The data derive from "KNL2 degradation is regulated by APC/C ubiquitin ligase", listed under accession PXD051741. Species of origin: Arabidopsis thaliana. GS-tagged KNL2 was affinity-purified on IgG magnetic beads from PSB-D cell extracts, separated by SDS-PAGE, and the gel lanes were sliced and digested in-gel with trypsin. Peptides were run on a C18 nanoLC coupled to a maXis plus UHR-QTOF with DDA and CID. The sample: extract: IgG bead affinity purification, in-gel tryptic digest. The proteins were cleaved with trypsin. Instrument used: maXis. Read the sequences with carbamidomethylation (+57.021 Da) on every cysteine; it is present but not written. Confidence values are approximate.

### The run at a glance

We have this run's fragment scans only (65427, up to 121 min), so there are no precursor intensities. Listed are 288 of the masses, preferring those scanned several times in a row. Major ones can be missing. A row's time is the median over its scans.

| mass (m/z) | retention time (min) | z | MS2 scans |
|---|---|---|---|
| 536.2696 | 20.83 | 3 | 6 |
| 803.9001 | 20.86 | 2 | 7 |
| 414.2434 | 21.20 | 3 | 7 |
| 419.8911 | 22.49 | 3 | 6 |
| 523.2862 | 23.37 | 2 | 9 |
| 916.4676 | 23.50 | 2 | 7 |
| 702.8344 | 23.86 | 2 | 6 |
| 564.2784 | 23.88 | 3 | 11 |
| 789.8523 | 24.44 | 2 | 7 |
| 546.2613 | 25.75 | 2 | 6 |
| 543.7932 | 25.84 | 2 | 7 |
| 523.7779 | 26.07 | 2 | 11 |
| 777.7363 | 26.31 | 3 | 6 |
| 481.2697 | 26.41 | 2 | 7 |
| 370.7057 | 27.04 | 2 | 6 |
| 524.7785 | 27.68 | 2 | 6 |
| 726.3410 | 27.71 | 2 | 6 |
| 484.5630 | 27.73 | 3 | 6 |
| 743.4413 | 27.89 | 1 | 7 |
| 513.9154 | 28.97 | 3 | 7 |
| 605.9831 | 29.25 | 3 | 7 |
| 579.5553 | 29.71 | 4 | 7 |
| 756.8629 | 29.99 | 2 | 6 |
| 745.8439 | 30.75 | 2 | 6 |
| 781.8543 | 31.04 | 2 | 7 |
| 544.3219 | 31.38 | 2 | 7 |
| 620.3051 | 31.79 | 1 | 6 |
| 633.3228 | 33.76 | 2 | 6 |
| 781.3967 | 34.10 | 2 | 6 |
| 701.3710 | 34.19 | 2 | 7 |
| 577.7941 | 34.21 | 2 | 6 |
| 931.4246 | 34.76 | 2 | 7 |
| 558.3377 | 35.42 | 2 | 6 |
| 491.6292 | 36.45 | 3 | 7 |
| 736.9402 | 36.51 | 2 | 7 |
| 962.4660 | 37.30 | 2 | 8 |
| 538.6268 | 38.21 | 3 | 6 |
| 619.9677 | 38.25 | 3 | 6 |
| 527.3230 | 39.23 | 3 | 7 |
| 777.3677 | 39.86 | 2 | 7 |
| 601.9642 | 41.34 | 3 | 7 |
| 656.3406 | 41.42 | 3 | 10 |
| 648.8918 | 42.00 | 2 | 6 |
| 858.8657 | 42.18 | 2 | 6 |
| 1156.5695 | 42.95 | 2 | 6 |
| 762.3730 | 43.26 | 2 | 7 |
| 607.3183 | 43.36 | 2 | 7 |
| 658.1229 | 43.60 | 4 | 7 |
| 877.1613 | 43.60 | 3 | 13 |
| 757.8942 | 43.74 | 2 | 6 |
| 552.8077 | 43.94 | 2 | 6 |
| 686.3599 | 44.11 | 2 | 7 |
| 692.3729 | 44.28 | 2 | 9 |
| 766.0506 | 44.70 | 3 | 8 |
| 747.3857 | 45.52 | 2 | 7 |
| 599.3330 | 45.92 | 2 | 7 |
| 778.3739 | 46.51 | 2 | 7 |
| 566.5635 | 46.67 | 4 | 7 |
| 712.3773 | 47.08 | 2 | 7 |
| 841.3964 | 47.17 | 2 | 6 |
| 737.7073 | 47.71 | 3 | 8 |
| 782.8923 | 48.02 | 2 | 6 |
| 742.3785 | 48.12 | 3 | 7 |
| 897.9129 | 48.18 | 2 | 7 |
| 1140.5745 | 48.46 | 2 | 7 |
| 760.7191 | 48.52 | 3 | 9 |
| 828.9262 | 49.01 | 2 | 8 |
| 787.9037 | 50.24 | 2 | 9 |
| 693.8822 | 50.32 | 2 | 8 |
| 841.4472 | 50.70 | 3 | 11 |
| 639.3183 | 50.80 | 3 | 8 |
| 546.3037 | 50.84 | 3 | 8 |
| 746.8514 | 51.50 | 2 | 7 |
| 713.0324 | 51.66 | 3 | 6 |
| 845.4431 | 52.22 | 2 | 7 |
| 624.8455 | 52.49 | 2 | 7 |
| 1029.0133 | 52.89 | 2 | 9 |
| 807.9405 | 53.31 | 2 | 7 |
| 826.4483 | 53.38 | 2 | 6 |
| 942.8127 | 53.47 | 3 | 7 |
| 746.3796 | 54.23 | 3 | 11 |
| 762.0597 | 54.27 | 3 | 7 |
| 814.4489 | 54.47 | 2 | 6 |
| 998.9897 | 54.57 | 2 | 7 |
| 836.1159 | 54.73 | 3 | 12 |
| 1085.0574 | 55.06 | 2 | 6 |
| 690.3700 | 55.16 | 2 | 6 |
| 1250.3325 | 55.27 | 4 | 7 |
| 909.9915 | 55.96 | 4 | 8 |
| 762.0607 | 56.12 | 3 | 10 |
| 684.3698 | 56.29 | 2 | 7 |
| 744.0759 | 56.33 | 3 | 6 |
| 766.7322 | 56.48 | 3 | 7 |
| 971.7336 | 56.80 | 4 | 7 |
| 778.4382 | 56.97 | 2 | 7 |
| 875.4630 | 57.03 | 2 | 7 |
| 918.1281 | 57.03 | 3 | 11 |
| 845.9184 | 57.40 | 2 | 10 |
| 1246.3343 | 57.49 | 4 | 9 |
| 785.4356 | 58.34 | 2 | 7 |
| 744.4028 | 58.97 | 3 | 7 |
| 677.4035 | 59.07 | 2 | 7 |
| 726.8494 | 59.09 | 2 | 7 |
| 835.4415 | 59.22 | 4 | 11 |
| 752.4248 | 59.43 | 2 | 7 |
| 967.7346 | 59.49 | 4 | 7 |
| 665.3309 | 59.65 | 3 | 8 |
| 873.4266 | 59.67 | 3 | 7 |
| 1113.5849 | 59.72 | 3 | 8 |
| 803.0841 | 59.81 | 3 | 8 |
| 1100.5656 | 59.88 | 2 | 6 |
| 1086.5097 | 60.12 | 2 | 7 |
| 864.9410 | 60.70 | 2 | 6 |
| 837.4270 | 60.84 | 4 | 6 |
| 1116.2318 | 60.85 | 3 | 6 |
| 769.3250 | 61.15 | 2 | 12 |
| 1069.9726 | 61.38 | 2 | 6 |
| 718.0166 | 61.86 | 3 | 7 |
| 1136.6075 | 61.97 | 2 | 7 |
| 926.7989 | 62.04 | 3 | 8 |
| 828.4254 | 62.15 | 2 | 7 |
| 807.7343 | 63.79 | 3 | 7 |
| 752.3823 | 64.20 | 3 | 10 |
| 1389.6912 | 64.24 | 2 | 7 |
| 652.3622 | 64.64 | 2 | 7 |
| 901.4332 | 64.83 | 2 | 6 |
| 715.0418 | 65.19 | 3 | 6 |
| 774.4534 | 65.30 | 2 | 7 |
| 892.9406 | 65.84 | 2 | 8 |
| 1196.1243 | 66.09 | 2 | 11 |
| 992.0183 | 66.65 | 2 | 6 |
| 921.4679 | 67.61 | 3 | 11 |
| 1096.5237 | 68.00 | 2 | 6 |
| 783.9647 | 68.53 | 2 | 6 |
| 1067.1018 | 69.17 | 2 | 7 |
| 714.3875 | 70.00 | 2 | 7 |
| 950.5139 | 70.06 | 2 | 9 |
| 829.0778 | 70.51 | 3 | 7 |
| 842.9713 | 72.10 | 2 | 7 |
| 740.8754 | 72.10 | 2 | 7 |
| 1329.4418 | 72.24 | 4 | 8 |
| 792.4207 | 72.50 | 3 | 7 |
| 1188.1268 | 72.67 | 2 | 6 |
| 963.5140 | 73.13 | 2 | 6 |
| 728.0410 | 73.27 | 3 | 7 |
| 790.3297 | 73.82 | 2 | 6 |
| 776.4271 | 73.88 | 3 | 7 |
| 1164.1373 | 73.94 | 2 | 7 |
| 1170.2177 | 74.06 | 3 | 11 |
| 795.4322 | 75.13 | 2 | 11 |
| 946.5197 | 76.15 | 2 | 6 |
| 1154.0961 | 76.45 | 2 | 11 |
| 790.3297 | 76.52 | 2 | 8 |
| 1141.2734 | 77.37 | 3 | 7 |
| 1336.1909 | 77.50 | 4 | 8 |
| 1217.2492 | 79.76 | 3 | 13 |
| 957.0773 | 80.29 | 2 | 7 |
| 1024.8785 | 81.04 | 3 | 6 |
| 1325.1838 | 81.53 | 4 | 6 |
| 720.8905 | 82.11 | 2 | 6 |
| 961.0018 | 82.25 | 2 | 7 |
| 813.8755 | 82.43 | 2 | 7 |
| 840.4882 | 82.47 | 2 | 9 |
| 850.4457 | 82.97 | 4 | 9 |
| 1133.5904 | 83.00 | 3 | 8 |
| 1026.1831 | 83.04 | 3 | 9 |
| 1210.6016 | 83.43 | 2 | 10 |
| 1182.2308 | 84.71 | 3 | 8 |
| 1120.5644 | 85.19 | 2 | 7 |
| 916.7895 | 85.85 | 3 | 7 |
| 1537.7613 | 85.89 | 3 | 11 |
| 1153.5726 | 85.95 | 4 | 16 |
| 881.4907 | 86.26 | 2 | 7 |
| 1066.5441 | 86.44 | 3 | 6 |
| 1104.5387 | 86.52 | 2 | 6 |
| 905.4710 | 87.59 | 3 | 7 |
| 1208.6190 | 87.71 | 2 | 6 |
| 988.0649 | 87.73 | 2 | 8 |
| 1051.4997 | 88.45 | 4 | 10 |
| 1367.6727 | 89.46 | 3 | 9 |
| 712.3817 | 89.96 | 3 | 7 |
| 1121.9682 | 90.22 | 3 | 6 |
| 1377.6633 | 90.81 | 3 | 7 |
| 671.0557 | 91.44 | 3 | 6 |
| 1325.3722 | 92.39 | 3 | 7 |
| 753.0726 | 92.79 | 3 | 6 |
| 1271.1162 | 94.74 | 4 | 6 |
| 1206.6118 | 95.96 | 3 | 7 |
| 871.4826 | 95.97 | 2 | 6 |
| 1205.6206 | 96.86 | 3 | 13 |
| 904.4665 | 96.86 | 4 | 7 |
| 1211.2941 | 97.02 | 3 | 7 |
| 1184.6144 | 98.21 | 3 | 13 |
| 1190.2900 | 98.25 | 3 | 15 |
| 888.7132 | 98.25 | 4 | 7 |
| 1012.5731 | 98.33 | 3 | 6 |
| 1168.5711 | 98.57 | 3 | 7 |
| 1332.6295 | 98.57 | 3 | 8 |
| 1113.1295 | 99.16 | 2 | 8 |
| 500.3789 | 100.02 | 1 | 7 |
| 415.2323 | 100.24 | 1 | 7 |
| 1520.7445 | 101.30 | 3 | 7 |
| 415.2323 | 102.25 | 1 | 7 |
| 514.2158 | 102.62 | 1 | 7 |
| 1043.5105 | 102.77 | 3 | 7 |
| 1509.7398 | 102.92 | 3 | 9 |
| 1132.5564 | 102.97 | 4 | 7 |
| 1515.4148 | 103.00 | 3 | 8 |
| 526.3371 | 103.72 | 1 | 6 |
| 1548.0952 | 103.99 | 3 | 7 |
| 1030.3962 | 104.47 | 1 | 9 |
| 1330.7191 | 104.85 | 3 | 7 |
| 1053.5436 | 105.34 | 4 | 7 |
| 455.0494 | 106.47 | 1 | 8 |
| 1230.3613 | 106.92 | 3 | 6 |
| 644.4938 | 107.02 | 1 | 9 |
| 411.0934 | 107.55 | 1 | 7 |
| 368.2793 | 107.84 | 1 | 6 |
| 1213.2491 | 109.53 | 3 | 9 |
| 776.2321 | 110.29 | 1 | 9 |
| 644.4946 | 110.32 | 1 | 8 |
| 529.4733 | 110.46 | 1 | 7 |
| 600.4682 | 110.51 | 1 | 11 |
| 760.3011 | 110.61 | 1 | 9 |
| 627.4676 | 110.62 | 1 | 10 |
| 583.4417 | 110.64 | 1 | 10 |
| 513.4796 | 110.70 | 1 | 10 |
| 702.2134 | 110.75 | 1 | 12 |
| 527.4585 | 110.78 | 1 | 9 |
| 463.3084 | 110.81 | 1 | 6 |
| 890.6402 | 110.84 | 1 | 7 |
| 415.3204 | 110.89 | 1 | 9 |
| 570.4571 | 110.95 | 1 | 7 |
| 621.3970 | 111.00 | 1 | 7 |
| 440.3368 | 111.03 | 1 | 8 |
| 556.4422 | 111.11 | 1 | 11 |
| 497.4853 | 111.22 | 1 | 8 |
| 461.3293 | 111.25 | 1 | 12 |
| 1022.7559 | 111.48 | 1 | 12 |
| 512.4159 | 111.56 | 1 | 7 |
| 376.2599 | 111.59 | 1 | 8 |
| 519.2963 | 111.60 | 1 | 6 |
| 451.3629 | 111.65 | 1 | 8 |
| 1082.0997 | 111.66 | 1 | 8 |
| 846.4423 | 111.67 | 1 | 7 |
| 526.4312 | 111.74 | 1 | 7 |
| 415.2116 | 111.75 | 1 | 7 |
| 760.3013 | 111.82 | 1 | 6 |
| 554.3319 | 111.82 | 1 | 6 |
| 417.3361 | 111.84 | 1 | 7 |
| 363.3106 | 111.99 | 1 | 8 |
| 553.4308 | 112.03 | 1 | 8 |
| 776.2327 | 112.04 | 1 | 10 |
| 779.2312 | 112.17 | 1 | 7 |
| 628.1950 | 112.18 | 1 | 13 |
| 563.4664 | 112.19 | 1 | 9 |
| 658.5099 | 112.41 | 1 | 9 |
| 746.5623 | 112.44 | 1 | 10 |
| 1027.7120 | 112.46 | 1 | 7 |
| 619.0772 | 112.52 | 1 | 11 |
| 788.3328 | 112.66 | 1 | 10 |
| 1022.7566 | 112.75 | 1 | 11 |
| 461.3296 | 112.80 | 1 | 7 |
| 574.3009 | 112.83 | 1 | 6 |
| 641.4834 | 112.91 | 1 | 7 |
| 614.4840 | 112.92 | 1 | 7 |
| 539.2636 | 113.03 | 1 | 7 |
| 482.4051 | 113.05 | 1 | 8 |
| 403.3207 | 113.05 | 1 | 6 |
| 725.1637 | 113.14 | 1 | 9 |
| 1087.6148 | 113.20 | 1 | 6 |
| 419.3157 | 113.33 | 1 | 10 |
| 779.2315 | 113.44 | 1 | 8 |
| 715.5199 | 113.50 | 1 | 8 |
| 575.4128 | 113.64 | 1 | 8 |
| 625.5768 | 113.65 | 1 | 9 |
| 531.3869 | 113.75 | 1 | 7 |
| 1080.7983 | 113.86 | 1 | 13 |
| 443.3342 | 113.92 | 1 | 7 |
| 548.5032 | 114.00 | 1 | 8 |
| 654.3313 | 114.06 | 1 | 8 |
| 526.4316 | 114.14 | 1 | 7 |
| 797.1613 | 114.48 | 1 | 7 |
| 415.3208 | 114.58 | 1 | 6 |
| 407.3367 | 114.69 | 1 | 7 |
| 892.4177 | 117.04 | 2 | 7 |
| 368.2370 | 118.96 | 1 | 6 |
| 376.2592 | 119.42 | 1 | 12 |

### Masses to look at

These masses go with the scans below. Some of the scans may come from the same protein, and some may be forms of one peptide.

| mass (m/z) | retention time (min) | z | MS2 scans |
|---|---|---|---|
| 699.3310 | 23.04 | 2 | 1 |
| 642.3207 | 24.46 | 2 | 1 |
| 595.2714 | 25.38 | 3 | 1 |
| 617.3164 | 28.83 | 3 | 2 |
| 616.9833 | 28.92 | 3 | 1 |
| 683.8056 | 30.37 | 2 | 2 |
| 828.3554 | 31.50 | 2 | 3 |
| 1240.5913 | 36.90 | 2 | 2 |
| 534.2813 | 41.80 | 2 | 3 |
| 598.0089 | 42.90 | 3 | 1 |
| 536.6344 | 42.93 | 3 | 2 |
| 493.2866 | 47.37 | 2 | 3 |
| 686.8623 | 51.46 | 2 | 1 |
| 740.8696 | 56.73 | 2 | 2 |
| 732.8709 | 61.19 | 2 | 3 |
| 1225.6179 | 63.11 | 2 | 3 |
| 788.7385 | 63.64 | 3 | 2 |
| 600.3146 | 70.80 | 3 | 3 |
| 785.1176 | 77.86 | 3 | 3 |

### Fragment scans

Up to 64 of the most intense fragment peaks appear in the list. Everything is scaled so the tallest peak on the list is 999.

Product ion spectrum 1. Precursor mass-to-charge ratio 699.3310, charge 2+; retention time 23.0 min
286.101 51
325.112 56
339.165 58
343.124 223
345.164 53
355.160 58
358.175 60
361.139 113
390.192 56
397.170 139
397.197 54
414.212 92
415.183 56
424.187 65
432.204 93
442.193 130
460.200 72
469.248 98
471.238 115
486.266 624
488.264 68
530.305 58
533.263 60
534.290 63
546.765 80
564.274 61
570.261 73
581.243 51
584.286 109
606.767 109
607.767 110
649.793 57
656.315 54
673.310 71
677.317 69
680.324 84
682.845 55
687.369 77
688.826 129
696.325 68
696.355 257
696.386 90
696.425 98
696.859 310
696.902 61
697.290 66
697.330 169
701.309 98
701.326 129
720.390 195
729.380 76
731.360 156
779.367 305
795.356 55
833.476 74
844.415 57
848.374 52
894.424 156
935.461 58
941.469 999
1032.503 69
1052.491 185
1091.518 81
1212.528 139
Interpreted peaks:
584.286,y5
731.360,y6
894.424,y7
1052.491,y9
1212.528,y10
606.767,y10²⁺
345.164,b3
795.356,b7-H2O
Suggested sequence: AICSAYFHNSAR isolated at M+1
Confidence: favoured, 65%
Other contenders: none found
Protein: Pre-mRNA-splicing factor ATP-dependent RNA helicase DEAH7 (CUV, F4K2E9), if the peptide is right

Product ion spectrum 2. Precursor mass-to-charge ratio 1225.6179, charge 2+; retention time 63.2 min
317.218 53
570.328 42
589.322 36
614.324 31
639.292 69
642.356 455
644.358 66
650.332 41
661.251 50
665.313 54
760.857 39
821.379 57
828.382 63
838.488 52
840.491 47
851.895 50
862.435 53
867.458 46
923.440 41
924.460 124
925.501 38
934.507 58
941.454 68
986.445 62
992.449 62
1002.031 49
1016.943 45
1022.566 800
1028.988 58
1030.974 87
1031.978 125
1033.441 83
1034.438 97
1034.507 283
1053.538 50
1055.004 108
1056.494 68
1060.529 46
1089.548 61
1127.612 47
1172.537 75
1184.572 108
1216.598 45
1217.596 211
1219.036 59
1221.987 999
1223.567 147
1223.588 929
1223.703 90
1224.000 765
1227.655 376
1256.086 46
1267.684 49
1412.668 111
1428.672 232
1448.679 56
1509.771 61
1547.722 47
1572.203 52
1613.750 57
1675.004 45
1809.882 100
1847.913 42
Interpreted peaks:
642.356,y5
838.488,y7
925.501,y8
1022.566,y9
1509.771,y13
665.313,b6
828.382,b7
941.454,b8
1428.672,b12
923.440,b8-H2O
1216.598,precursor-H2O²⁺
Suggested sequence: LYTESAYLNEMLPSPVPEIQR
Confidence: probable, 90%
Other contenders: none found
Protein: Pre-mRNA-splicing factor ATP-dependent RNA helicase DEAH7 (CUV, F4K2E9)

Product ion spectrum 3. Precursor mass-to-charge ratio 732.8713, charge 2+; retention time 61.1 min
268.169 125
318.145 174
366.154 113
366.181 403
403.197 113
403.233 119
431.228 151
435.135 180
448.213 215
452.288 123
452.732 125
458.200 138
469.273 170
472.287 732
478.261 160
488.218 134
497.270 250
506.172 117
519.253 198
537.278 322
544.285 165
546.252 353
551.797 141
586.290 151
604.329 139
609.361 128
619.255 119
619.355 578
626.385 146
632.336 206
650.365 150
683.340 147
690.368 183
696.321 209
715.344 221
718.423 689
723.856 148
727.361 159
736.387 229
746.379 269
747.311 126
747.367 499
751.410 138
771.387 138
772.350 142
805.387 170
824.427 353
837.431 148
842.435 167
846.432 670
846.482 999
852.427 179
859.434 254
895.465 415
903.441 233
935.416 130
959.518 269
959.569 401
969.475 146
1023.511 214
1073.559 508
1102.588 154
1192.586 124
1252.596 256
Interpreted peaks:
472.287,y4
619.355,y5
718.423,y6
846.482,y7
959.569,y8
435.135,b4
506.172,b5
619.255,b6
747.311,b7
Suggested sequence: MGMDALQVFPISR
Confidence: secure, 99%
Other contenders: none found
Protein: Pre-mRNA-splicing factor ATP-dependent RNA helicase DEAH7 (CUV, F4K2E9)

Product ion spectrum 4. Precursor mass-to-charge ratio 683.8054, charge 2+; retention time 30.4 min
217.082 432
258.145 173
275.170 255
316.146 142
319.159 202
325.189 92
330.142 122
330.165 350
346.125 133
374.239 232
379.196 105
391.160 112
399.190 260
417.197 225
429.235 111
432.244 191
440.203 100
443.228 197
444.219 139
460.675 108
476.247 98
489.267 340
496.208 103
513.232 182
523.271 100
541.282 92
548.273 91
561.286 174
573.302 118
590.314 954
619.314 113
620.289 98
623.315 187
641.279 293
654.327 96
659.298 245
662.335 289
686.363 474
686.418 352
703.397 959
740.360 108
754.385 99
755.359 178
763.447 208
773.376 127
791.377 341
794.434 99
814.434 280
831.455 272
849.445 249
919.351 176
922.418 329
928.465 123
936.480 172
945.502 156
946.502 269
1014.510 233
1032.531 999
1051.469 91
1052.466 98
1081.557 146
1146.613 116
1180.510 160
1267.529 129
Interpreted peaks:
319.159,y3
432.244,y4
561.286,y5
662.335,y6
791.377,y7
922.418,y8
1051.469,y9
1180.510,y10
1267.529,y11
316.146,b3
773.376,y7-H2O
1052.466,y9 isotope
Suggested sequence: VSEEMETELGDK
Confidence: secure, 99%
Other contenders: none found
Protein: Pre-mRNA-splicing factor ATP-dependent RNA helicase DEAH7 (CUV, F4K2E9)

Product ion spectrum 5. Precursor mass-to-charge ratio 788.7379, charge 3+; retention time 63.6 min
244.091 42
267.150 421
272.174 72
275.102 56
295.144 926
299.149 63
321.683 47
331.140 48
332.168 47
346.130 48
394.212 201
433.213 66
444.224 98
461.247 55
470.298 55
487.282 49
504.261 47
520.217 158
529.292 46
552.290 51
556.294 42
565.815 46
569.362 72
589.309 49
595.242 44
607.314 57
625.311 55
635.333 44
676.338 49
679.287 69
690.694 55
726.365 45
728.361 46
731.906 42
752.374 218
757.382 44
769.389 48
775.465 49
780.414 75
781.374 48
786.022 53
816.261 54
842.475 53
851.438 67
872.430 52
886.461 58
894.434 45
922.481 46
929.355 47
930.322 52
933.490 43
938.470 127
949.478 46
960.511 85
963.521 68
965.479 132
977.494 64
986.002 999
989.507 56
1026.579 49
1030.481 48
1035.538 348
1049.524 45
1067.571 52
Interpreted peaks:
461.247,y3
589.309,y4
752.374,y5
851.438,y6
965.479,y7
986.002,y16²⁺
1035.538,y17²⁺
690.694,y17³⁺
295.144,b2
394.212,b3
757.382,b13²⁺
444.224,y3-NH3
977.494,y16-NH3²⁺
267.150,a2
Suggested sequence: FFVPESDHLTLLNVYQQWK
Confidence: probable, 90%
Other contenders: none found
Protein: Pre-mRNA-splicing factor ATP-dependent RNA helicase DEAH7 (CUV, F4K2E9)

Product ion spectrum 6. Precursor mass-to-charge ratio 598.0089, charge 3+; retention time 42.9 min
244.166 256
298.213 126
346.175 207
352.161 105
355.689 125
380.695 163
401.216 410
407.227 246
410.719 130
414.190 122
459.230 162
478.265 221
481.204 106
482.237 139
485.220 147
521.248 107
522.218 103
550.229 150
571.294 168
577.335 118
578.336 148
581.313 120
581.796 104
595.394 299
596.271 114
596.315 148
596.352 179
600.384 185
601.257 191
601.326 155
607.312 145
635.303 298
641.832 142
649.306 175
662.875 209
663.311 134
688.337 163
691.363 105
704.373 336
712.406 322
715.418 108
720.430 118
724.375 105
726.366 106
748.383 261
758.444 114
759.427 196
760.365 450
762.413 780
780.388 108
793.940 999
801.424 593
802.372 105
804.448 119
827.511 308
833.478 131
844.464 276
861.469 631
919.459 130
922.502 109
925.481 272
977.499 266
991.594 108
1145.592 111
Interpreted peaks:
704.373,y6
801.424,y7
401.216,y7²⁺
1145.592,y10
641.832,y11²⁺
691.363,y12²⁺
804.448,y14²⁺
298.213,b3
991.594,b9
Suggested sequence: AILLVHDTKPPFLDGR
Confidence: secure, 99%
Other contenders: none found
Protein: Pre-mRNA-splicing factor ATP-dependent RNA helicase DEAH7 (CUV, F4K2E9)

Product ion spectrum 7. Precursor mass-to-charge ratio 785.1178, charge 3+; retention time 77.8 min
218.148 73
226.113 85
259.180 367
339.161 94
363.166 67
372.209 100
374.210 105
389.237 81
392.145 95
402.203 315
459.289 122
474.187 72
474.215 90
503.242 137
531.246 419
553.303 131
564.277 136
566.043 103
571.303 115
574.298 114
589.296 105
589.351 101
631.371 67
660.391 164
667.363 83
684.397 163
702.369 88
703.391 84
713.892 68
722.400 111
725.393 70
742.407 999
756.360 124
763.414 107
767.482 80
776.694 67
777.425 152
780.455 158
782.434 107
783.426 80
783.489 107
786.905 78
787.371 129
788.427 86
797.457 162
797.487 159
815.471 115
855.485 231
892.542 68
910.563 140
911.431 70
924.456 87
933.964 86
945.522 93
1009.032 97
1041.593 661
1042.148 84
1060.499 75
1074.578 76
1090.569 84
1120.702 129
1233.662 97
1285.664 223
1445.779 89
Interpreted peaks:
218.148,y2
459.289,y4
742.407,y7
855.485,y8
1233.662,y11
722.400,y13²⁺
571.303,b5
684.397,b6
797.487,b7
910.563,b8
1120.702,b10
725.393,y7-NH3
713.892,y13-NH3²⁺
553.303,b5-H2O
667.363,b6-NH3
780.455,b7-NH3
892.542,b8-H2O
374.210,internal PIY
589.296,internal PIYSQ
Suggested sequence: EITNLLILPIYSQLPADLQAK
Confidence: probable, 90%
Other contenders: none found
Protein: Pre-mRNA-splicing factor ATP-dependent RNA helicase DEAH7 (CUV, F4K2E9)

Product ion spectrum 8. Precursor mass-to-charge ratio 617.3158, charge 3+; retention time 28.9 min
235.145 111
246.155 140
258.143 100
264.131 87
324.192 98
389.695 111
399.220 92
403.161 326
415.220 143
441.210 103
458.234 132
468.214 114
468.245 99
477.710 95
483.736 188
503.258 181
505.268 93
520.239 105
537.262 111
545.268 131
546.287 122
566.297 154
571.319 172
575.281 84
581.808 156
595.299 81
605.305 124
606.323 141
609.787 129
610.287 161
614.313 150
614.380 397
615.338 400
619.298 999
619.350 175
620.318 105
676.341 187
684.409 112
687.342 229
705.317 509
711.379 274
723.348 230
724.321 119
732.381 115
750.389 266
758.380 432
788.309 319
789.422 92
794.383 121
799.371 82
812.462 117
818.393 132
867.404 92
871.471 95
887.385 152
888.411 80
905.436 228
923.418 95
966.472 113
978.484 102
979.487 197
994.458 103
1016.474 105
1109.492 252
Interpreted peaks:
246.155,y2
458.234,y4
545.268,y5
687.342,y7
758.380,y8
871.471,y9
750.389,b7
978.484,b9
546.287,b10²⁺
581.808,b11²⁺
441.210,y4-NH3
264.131,y5-H2O²⁺
732.381,b7-H2O
415.220,b8-H2O²⁺
979.487,b9 isotope
Suggested sequence: RPQPSPSPMLAAASPDAR isolated at M+1
Confidence: probable, 90%
Other contenders: none found
Protein: Pre-mRNA-splicing factor ATP-dependent RNA helicase DEAH7 (CUV, F4K2E9)

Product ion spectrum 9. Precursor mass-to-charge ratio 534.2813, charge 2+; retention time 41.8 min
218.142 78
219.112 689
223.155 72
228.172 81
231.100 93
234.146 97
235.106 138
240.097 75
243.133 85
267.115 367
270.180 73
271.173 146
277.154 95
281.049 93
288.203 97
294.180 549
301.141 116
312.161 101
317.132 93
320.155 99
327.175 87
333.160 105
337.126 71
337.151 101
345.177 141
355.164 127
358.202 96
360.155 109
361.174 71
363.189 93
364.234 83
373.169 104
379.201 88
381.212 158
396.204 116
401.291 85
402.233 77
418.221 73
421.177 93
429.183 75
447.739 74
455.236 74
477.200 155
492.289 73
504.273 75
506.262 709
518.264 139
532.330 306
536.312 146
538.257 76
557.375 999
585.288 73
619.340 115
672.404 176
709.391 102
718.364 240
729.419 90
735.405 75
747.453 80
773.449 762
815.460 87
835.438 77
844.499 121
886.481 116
Interpreted peaks:
288.203,y2
401.291,y3
557.375,y5
672.404,y6
773.449,y7
271.173,y2-NH3
886.481,y8-H2O
267.115,a2
270.180,internal GVL
373.169,internal TDGV
Suggested sequence: YMTDGVLLR
Confidence: secure, 99%
Other contenders: none found
Protein: Pre-mRNA-splicing factor ATP-dependent RNA helicase DEAH7 (CUV, F4K2E9)

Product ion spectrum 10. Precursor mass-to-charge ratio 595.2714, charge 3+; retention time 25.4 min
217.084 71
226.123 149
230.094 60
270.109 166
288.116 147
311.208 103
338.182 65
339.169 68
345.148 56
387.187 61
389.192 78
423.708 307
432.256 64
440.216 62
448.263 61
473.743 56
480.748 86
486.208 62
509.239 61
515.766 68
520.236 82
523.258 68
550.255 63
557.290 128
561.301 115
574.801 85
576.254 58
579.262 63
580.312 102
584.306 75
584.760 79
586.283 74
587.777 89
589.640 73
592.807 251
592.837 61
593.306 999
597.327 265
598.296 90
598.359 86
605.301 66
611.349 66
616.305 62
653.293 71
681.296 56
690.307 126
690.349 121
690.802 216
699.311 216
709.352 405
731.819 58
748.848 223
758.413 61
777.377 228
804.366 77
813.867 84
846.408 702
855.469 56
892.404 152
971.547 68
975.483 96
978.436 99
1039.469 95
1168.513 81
Interpreted peaks:
432.256,y3
561.301,y4
690.349,y5
777.377,y6
389.192,y6²⁺
1039.469,y8
520.236,y8²⁺
1168.513,y9
584.760,y9²⁺
699.311,y11²⁺
748.848,y12²⁺
288.116,b3
387.187,b4
616.305,b6
892.404,b8
576.254,y9-NH3²⁺
690.307,y11-H2O²⁺
690.802,y11-NH3²⁺
804.366,y13-H2O²⁺
270.109,b3-H2O
Suggested sequence: GTEVQTEFDSEEERK
Confidence: secure, 99%
Other contenders: none found
Protein: Pre-mRNA-splicing factor ATP-dependent RNA helicase DEAH7 (CUV, F4K2E9)

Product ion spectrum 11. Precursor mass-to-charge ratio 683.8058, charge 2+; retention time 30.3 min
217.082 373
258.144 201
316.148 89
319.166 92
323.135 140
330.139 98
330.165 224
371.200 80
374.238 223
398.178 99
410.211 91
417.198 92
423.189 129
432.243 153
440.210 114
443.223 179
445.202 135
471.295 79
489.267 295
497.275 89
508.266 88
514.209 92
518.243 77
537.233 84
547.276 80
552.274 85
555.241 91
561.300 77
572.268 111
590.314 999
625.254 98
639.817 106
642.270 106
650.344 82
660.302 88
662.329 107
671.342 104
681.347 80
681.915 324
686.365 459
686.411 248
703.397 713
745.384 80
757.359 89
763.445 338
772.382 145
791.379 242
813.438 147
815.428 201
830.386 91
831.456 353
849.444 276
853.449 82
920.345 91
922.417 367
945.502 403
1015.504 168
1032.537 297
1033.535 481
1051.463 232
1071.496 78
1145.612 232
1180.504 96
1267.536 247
The same precursor as scan 4 and at about the same time. The peaks in common include that scan's y3, y4, y6, y7, y8, y9, y10 and y11.
Interpreted peaks:
319.166,y3
432.243,y4
662.329,y6
791.379,y7
922.417,y8
1051.463,y9
1180.504,y10
1267.536,y11
316.148,b3
445.202,b4
625.254,y11-H2O²⁺
417.198,a4
Suggested sequence: VSEEMETELGDK
Confidence: secure, 99%
Other contenders: none found
Protein: Pre-mRNA-splicing factor ATP-dependent RNA helicase DEAH7 (CUV, F4K2E9)

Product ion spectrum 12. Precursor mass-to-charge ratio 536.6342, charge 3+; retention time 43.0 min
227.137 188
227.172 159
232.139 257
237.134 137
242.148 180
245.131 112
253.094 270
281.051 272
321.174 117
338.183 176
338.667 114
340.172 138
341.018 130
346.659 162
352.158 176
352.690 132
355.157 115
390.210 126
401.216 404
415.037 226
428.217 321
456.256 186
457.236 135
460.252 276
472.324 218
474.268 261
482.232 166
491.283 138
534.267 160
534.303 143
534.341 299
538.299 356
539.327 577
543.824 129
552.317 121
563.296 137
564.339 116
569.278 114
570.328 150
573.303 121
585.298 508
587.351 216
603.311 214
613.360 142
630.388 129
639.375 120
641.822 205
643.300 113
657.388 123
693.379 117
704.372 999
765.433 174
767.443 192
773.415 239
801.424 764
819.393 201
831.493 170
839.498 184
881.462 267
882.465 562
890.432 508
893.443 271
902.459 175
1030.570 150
Against scan 6, the neutral mass is about 184.12 Da lighter. Recurring here: that scan's y6, y7, y7²⁺ and y11²⁺.
Interpreted peaks:
232.139,y2
460.252,y4
704.372,y6
352.690,y6²⁺
801.424,y7
401.216,y7²⁺
1030.570,y9
573.303,y10²⁺
641.822,y11²⁺
227.172,b2
456.256,y8-H2O²⁺
482.232,internal HDTK
Suggested sequence: LLVHDTKPPFLDGR
Confidence: secure, 99%
Other contenders: none found
Protein: Pre-mRNA-splicing factor ATP-dependent RNA helicase DEAH7 (CUV, F4K2E9)

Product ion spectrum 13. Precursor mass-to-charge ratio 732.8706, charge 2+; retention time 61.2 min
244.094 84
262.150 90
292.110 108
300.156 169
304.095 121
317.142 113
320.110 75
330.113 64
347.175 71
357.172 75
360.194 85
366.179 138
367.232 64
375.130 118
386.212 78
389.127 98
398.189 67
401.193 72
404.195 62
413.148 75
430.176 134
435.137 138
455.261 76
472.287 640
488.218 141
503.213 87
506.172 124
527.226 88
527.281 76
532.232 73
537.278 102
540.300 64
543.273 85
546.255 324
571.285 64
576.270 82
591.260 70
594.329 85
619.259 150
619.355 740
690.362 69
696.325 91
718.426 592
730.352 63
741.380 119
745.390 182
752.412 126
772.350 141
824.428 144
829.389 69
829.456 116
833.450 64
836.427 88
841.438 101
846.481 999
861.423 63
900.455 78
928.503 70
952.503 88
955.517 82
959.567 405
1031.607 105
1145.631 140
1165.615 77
The same precursor as scan 3 and at about the same time. Shared peaks include scan 3's b4, b5, b6, y4, y5, y6, y7 and y8.
Interpreted peaks:
262.150,y2
472.287,y4
619.355,y5
718.426,y6
846.481,y7
959.567,y8
1145.631,y10
320.110,b3
435.137,b4
506.172,b5
619.259,b6
455.261,y4-NH3
829.456,y7-NH3
591.260,a6
300.156,internal DAL
304.095,internal GMD
375.130,internal GMDA
Suggested sequence: MGMDALQVFPISR
Confidence: secure, 99%
Other contenders: none found
Protein: Pre-mRNA-splicing factor ATP-dependent RNA helicase DEAH7 (CUV, F4K2E9)

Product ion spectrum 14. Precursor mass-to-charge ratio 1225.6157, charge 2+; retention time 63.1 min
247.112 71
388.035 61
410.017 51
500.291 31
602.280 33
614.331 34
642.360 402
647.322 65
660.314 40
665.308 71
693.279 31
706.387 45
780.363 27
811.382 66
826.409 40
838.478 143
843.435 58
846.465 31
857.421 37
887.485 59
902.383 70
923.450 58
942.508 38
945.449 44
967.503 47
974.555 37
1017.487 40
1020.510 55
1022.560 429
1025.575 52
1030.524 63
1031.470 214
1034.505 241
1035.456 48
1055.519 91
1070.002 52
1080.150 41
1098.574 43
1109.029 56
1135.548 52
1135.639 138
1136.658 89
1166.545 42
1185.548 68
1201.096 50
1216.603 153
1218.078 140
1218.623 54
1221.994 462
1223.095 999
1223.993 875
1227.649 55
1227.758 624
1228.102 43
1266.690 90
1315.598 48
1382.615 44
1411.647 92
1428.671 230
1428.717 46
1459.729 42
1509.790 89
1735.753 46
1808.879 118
Same precursor as scan 2 and at about the same time. The peaks in common include scan 2's b6, b12, y5, y7, y9 and y13.
Interpreted peaks:
642.360,y5
838.478,y7
1022.560,y9
1135.639,y10
1266.690,y11
1509.790,y13
665.308,b6
1055.519,b9
1315.598,b11
1428.671,b12
1808.879,b16
923.450,b8-H2O
1166.545,b10-H2O
1411.647,b12-NH3
1216.603,precursor-H2O²⁺
Suggested sequence: LYTESAYLNEMLPSPVPEIQR
Confidence: probable, 90%
Other contenders: none found
Protein: Pre-mRNA-splicing factor ATP-dependent RNA helicase DEAH7 (CUV, F4K2E9)

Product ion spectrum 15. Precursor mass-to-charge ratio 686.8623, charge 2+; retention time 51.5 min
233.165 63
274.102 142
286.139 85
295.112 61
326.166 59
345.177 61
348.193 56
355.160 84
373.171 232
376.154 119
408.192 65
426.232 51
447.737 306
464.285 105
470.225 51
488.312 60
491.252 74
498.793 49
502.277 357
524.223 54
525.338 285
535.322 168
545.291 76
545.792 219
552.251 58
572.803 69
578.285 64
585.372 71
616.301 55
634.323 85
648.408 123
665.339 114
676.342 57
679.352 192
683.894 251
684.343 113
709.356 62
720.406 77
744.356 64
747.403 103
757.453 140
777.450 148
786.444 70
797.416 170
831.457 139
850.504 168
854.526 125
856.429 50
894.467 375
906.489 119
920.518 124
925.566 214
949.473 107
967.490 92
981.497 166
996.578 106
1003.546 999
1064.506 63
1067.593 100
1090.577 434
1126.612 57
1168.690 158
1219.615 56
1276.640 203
Interpreted peaks:
525.338,y5
850.504,y8
1126.612,y10
376.154,b3
Suggested sequence: M[Oxidation]VEFPLDPPLAK
Confidence: probable, 90%
Other contenders: none found
Protein: Pre-mRNA-splicing factor ATP-dependent RNA helicase DEAH7 (CUV, F4K2E9)

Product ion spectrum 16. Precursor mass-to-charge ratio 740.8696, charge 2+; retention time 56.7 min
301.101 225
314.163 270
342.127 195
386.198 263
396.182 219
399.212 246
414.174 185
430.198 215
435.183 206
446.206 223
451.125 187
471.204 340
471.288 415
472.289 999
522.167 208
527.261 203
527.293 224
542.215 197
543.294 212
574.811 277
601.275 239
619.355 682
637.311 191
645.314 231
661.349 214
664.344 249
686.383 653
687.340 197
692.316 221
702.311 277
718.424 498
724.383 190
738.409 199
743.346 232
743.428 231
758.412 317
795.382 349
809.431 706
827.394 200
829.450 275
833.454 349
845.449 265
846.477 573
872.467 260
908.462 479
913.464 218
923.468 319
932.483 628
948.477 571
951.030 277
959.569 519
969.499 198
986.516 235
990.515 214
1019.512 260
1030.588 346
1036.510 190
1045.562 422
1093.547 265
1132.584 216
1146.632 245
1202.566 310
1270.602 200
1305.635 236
Against scan 3, the neutral mass is about 16.00 Da heavier. Recurring here: that scan's y4, y5, y6, y7 and y8. Shifted by that mass: that scan's b4 to 451.125, b5 to 522.167.
Interpreted peaks:
472.289,y4
619.355,y5
718.424,y6
846.477,y7
959.569,y8
1030.588,y9
451.125,b4
522.167,b5
829.450,y7-NH3
471.288,y8-H2O²⁺
1202.566,b11-NH3
Suggested sequence: MGM[Oxidation]DALQVFPISR
Confidence: uncertain, 60%
Other contenders: M[Oxidation]GMDALQVFPISR - uncertain, 40%
Protein: Pre-mRNA-splicing factor ATP-dependent RNA helicase DEAH7 (CUV, F4K2E9)

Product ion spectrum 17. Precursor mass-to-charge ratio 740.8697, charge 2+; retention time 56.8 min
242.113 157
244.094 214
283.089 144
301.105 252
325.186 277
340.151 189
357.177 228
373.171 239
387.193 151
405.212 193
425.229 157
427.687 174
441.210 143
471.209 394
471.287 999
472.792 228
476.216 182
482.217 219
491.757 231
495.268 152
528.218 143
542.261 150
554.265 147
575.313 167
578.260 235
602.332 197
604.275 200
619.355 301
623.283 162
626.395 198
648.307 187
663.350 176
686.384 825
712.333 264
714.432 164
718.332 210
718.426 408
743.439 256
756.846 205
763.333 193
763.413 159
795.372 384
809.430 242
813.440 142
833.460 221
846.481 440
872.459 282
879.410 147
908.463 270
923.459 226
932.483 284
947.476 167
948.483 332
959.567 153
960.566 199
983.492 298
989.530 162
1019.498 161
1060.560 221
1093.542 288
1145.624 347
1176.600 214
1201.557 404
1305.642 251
Relative to scan 3, the neutral mass is about 16.00 Da heavier. Shared peaks include that scan's y5, y6, y7 and y8.
Interpreted peaks:
619.355,y5
718.426,y6
846.481,y7
959.567,y8
1145.624,y10
602.332,y5-NH3
471.287,y8-H2O²⁺
Suggested sequence: MGM[Oxidation]DALQVFPISR
Confidence: uncertain, 60%
Other contenders: M[Oxidation]GMDALQVFPISR - outside chance, 30%
Protein: Pre-mRNA-splicing factor ATP-dependent RNA helicase DEAH7 (CUV, F4K2E9)

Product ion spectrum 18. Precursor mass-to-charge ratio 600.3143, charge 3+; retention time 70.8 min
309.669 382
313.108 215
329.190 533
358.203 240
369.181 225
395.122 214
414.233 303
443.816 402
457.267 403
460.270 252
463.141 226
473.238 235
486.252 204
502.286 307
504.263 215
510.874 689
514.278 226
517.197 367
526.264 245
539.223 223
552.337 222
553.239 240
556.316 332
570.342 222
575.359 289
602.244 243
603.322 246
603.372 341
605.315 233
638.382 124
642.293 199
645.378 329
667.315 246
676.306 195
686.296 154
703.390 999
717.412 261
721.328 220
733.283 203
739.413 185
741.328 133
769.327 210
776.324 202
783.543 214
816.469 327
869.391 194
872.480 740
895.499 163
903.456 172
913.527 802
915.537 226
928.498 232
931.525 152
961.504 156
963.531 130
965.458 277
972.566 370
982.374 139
Interpreted peaks:
329.190,y3
556.316,y5
703.390,y6
816.469,y7
913.527,y8
457.267,y8²⁺
769.327,b7-H2O
869.391,b8-NH3
965.458,b9-H2O
Suggested sequence: FSNFFGSVPIFNIPGR
Confidence: probable, 90%
Other contenders: none found
Protein: Pre-mRNA-splicing factor ATP-dependent RNA helicase DEAH7 (CUV, F4K2E9)

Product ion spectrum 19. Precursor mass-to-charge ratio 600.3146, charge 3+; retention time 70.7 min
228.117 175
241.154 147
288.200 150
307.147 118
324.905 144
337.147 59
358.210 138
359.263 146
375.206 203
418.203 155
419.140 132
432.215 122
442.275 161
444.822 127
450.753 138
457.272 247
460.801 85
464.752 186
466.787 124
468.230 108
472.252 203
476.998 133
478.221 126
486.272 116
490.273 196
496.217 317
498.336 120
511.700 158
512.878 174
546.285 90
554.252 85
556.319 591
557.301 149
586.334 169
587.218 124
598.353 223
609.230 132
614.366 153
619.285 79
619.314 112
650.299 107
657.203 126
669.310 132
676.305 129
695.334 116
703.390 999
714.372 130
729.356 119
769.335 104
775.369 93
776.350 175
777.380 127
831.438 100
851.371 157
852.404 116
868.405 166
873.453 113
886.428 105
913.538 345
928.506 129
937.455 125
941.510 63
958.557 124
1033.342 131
The same precursor as scan 18 and at about the same time. Shared peaks include that scan's y5, y6, y8 and y8²⁺.
Interpreted peaks:
442.275,y4
556.319,y5
703.390,y6
913.538,y8
457.272,y8²⁺
496.217,b4
769.335,b7-H2O
868.405,b8-H2O
358.210,internal PIF
472.252,internal PIFN
Suggested sequence: FSNFFGSVPIFNIPGR
Confidence: probable, 90%
Other contenders: none found
Protein: Pre-mRNA-splicing factor ATP-dependent RNA helicase DEAH7 (CUV, F4K2E9)

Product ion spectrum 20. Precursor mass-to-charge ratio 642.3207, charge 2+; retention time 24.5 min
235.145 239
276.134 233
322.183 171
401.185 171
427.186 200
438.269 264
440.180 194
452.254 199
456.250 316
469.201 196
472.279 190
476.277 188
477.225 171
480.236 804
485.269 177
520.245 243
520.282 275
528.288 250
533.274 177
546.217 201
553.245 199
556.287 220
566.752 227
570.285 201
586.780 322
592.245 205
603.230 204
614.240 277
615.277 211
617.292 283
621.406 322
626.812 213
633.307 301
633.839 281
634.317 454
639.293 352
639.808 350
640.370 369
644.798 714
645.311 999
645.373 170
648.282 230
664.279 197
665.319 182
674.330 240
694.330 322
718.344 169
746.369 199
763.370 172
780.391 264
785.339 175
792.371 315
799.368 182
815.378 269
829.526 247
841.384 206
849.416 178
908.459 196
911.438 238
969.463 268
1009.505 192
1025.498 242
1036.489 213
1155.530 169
Interpreted peaks: -
Suggested sequence: unidentified

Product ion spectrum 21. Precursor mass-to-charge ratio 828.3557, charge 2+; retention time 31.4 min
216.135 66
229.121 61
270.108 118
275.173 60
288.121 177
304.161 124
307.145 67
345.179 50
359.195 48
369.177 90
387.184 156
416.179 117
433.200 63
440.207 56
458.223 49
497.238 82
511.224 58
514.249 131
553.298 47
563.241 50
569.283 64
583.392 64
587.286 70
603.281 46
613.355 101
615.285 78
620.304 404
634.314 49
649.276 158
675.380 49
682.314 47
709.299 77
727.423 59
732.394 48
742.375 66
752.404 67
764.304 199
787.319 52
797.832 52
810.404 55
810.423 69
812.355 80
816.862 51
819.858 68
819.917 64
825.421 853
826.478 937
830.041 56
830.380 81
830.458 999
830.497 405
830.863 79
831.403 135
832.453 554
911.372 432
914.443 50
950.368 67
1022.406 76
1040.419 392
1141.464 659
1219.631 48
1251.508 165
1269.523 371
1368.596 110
Compared with scan 10, this peptide measures about 128.10 Da lighter. Shared peaks include scan 10's b3 and b4. Shifted by that mass: scan 10's y3 to 304.161 (y2 here), y4 to 433.200 (y3 here), y6 to 649.276 (y5 here), y8 to 911.372 (y7 here), y9 to 1040.419 (y8 here).
Interpreted peaks:
304.161,y2
433.200,y3
649.276,y5
764.304,y6
911.372,y7
1040.419,y8
1141.464,y9
1269.523,y10
1368.596,y11
288.121,b3
387.184,b4
416.179,y3-NH3
1022.406,y8-H2O
1251.508,y10-H2O
270.108,b3-H2O
369.177,b4-H2O
497.238,b5-H2O
359.195,a4
458.223,internal TEVQ
Suggested sequence: GTEVQTEFDSEEER
Confidence: secure, 99%
Other contenders: none found
Protein: Pre-mRNA-splicing factor ATP-dependent RNA helicase DEAH7 (CUV, F4K2E9)

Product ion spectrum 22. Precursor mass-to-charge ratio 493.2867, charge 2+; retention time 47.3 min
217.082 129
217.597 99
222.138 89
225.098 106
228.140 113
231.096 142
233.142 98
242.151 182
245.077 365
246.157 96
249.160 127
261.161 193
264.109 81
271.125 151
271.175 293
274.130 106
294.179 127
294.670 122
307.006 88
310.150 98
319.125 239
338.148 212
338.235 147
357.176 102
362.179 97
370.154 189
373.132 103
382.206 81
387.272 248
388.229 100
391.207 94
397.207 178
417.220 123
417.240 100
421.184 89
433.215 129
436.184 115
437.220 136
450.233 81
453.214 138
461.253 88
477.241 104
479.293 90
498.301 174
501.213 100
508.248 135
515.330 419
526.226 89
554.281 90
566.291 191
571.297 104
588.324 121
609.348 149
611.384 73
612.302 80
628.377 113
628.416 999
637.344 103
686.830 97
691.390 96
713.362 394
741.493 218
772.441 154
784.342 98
Interpreted peaks:
387.272,y3
515.330,y4
628.416,y5
741.493,y6
245.077,b2
271.175,y2-NH3
498.301,y4-NH3
611.384,y5-NH3
217.082,a2
Suggested sequence: DELLQVIR
Confidence: secure, 98%
Other contenders: none found
Protein: Pre-mRNA-splicing factor ATP-dependent RNA helicase DEAH7 (CUV, F4K2E9)

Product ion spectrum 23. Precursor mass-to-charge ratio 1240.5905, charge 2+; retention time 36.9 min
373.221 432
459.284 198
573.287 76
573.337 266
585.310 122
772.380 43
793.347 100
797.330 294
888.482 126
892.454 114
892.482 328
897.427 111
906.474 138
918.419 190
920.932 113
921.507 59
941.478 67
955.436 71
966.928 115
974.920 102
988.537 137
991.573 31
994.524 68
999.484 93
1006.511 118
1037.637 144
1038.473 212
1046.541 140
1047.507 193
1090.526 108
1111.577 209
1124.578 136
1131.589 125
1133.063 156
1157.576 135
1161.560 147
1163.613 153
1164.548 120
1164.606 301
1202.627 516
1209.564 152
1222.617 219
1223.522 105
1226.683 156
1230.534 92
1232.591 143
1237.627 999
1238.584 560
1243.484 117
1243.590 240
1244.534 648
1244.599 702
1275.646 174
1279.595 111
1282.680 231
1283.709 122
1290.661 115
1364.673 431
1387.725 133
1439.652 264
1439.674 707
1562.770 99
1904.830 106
Interpreted peaks:
373.221,y3
573.337,y5
888.482,y8
1562.770,y15
918.419,b9
Suggested sequence: SQSAQESTVTTENAGTSDISITPR
Confidence: probable, 90%
Other contenders: none found
Protein: Pre-mRNA-splicing factor ATP-dependent RNA helicase DEAH7 (CUV, F4K2E9)

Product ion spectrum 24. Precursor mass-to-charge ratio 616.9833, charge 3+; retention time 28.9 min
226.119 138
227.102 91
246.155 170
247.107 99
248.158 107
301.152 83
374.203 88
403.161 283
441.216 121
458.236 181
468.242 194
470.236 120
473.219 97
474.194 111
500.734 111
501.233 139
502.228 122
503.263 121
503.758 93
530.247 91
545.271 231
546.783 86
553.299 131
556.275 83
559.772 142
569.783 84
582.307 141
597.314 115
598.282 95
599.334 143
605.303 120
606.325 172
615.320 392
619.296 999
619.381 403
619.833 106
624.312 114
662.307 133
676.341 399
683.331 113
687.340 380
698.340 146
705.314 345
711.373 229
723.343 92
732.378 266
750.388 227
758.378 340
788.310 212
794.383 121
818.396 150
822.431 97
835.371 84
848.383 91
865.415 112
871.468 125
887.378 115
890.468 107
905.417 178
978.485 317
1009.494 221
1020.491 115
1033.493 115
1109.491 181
Interpreted peaks:
246.155,y2
458.236,y4
545.271,y5
687.340,y7
758.378,y8
871.468,y9
750.388,b7
978.485,b9
441.216,y4-NH3
732.378,b7-H2O
301.152,internal AAAS
Suggested sequence: RPQPSPSPMLAAASPDAR
Confidence: probable, 90%
Other contenders: none found
Protein: Pre-mRNA-splicing factor ATP-dependent RNA helicase DEAH7 (CUV, F4K2E9)

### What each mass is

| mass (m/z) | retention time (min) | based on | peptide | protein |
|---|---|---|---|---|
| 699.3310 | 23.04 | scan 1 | AICSAYFHNSAR isolated at M+1 (uncertain) | CUV, if the peptide is right |
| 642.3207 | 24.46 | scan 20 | unknown | - |
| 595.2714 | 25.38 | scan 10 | GTEVQTEFDSEEERK | CUV |
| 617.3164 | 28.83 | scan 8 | RPQPSPSPMLAAASPDAR isolated at M+1 | CUV |
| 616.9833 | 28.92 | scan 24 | RPQPSPSPMLAAASPDAR | CUV |
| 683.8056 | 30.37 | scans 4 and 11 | VSEEMETELGDK | CUV |
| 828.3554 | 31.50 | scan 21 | GTEVQTEFDSEEER | CUV |
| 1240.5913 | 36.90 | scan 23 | SQSAQESTVTTENAGTSDISITPR | CUV |
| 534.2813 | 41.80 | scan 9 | YMTDGVLLR | CUV |
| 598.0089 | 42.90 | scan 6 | AILLVHDTKPPFLDGR | CUV |
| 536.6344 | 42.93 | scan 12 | LLVHDTKPPFLDGR | CUV |
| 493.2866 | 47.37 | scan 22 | DELLQVIR | CUV |
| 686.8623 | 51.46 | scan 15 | M[Oxidation]VEFPLDPPLAK | CUV |
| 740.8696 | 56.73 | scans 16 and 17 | MGM[Oxidation]DALQVFPISR (site uncertain) | CUV |
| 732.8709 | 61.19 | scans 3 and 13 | MGMDALQVFPISR | CUV |
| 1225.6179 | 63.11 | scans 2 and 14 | LYTESAYLNEMLPSPVPEIQR | CUV |
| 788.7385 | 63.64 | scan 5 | FFVPESDHLTLLNVYQQWK | CUV |
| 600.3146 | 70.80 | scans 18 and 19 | FSNFFGSVPIFNIPGR | CUV |
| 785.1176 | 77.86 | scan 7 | EITNLLILPIYSQLPADLQAK | CUV |

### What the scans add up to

- Scans 2, 3, 4, 5, 6, 7, 8, 9, 10, 11, 12, 13, 14, 15, 16, 17, 18, 19, 21, 22, 23 and 24: 15 peptides of Pre-mRNA-splicing factor ATP-dependent RNA helicase DEAH7 (CUV, F4K2E9). These scans cover residues 106-129, 226-243, 413-443, 565-572, 623-634, 653-661, 718-733, 800-820, 866-878, 899-919, 977-988 and 1032-1050 of its 1255 residues. Scan 1 may belong here too.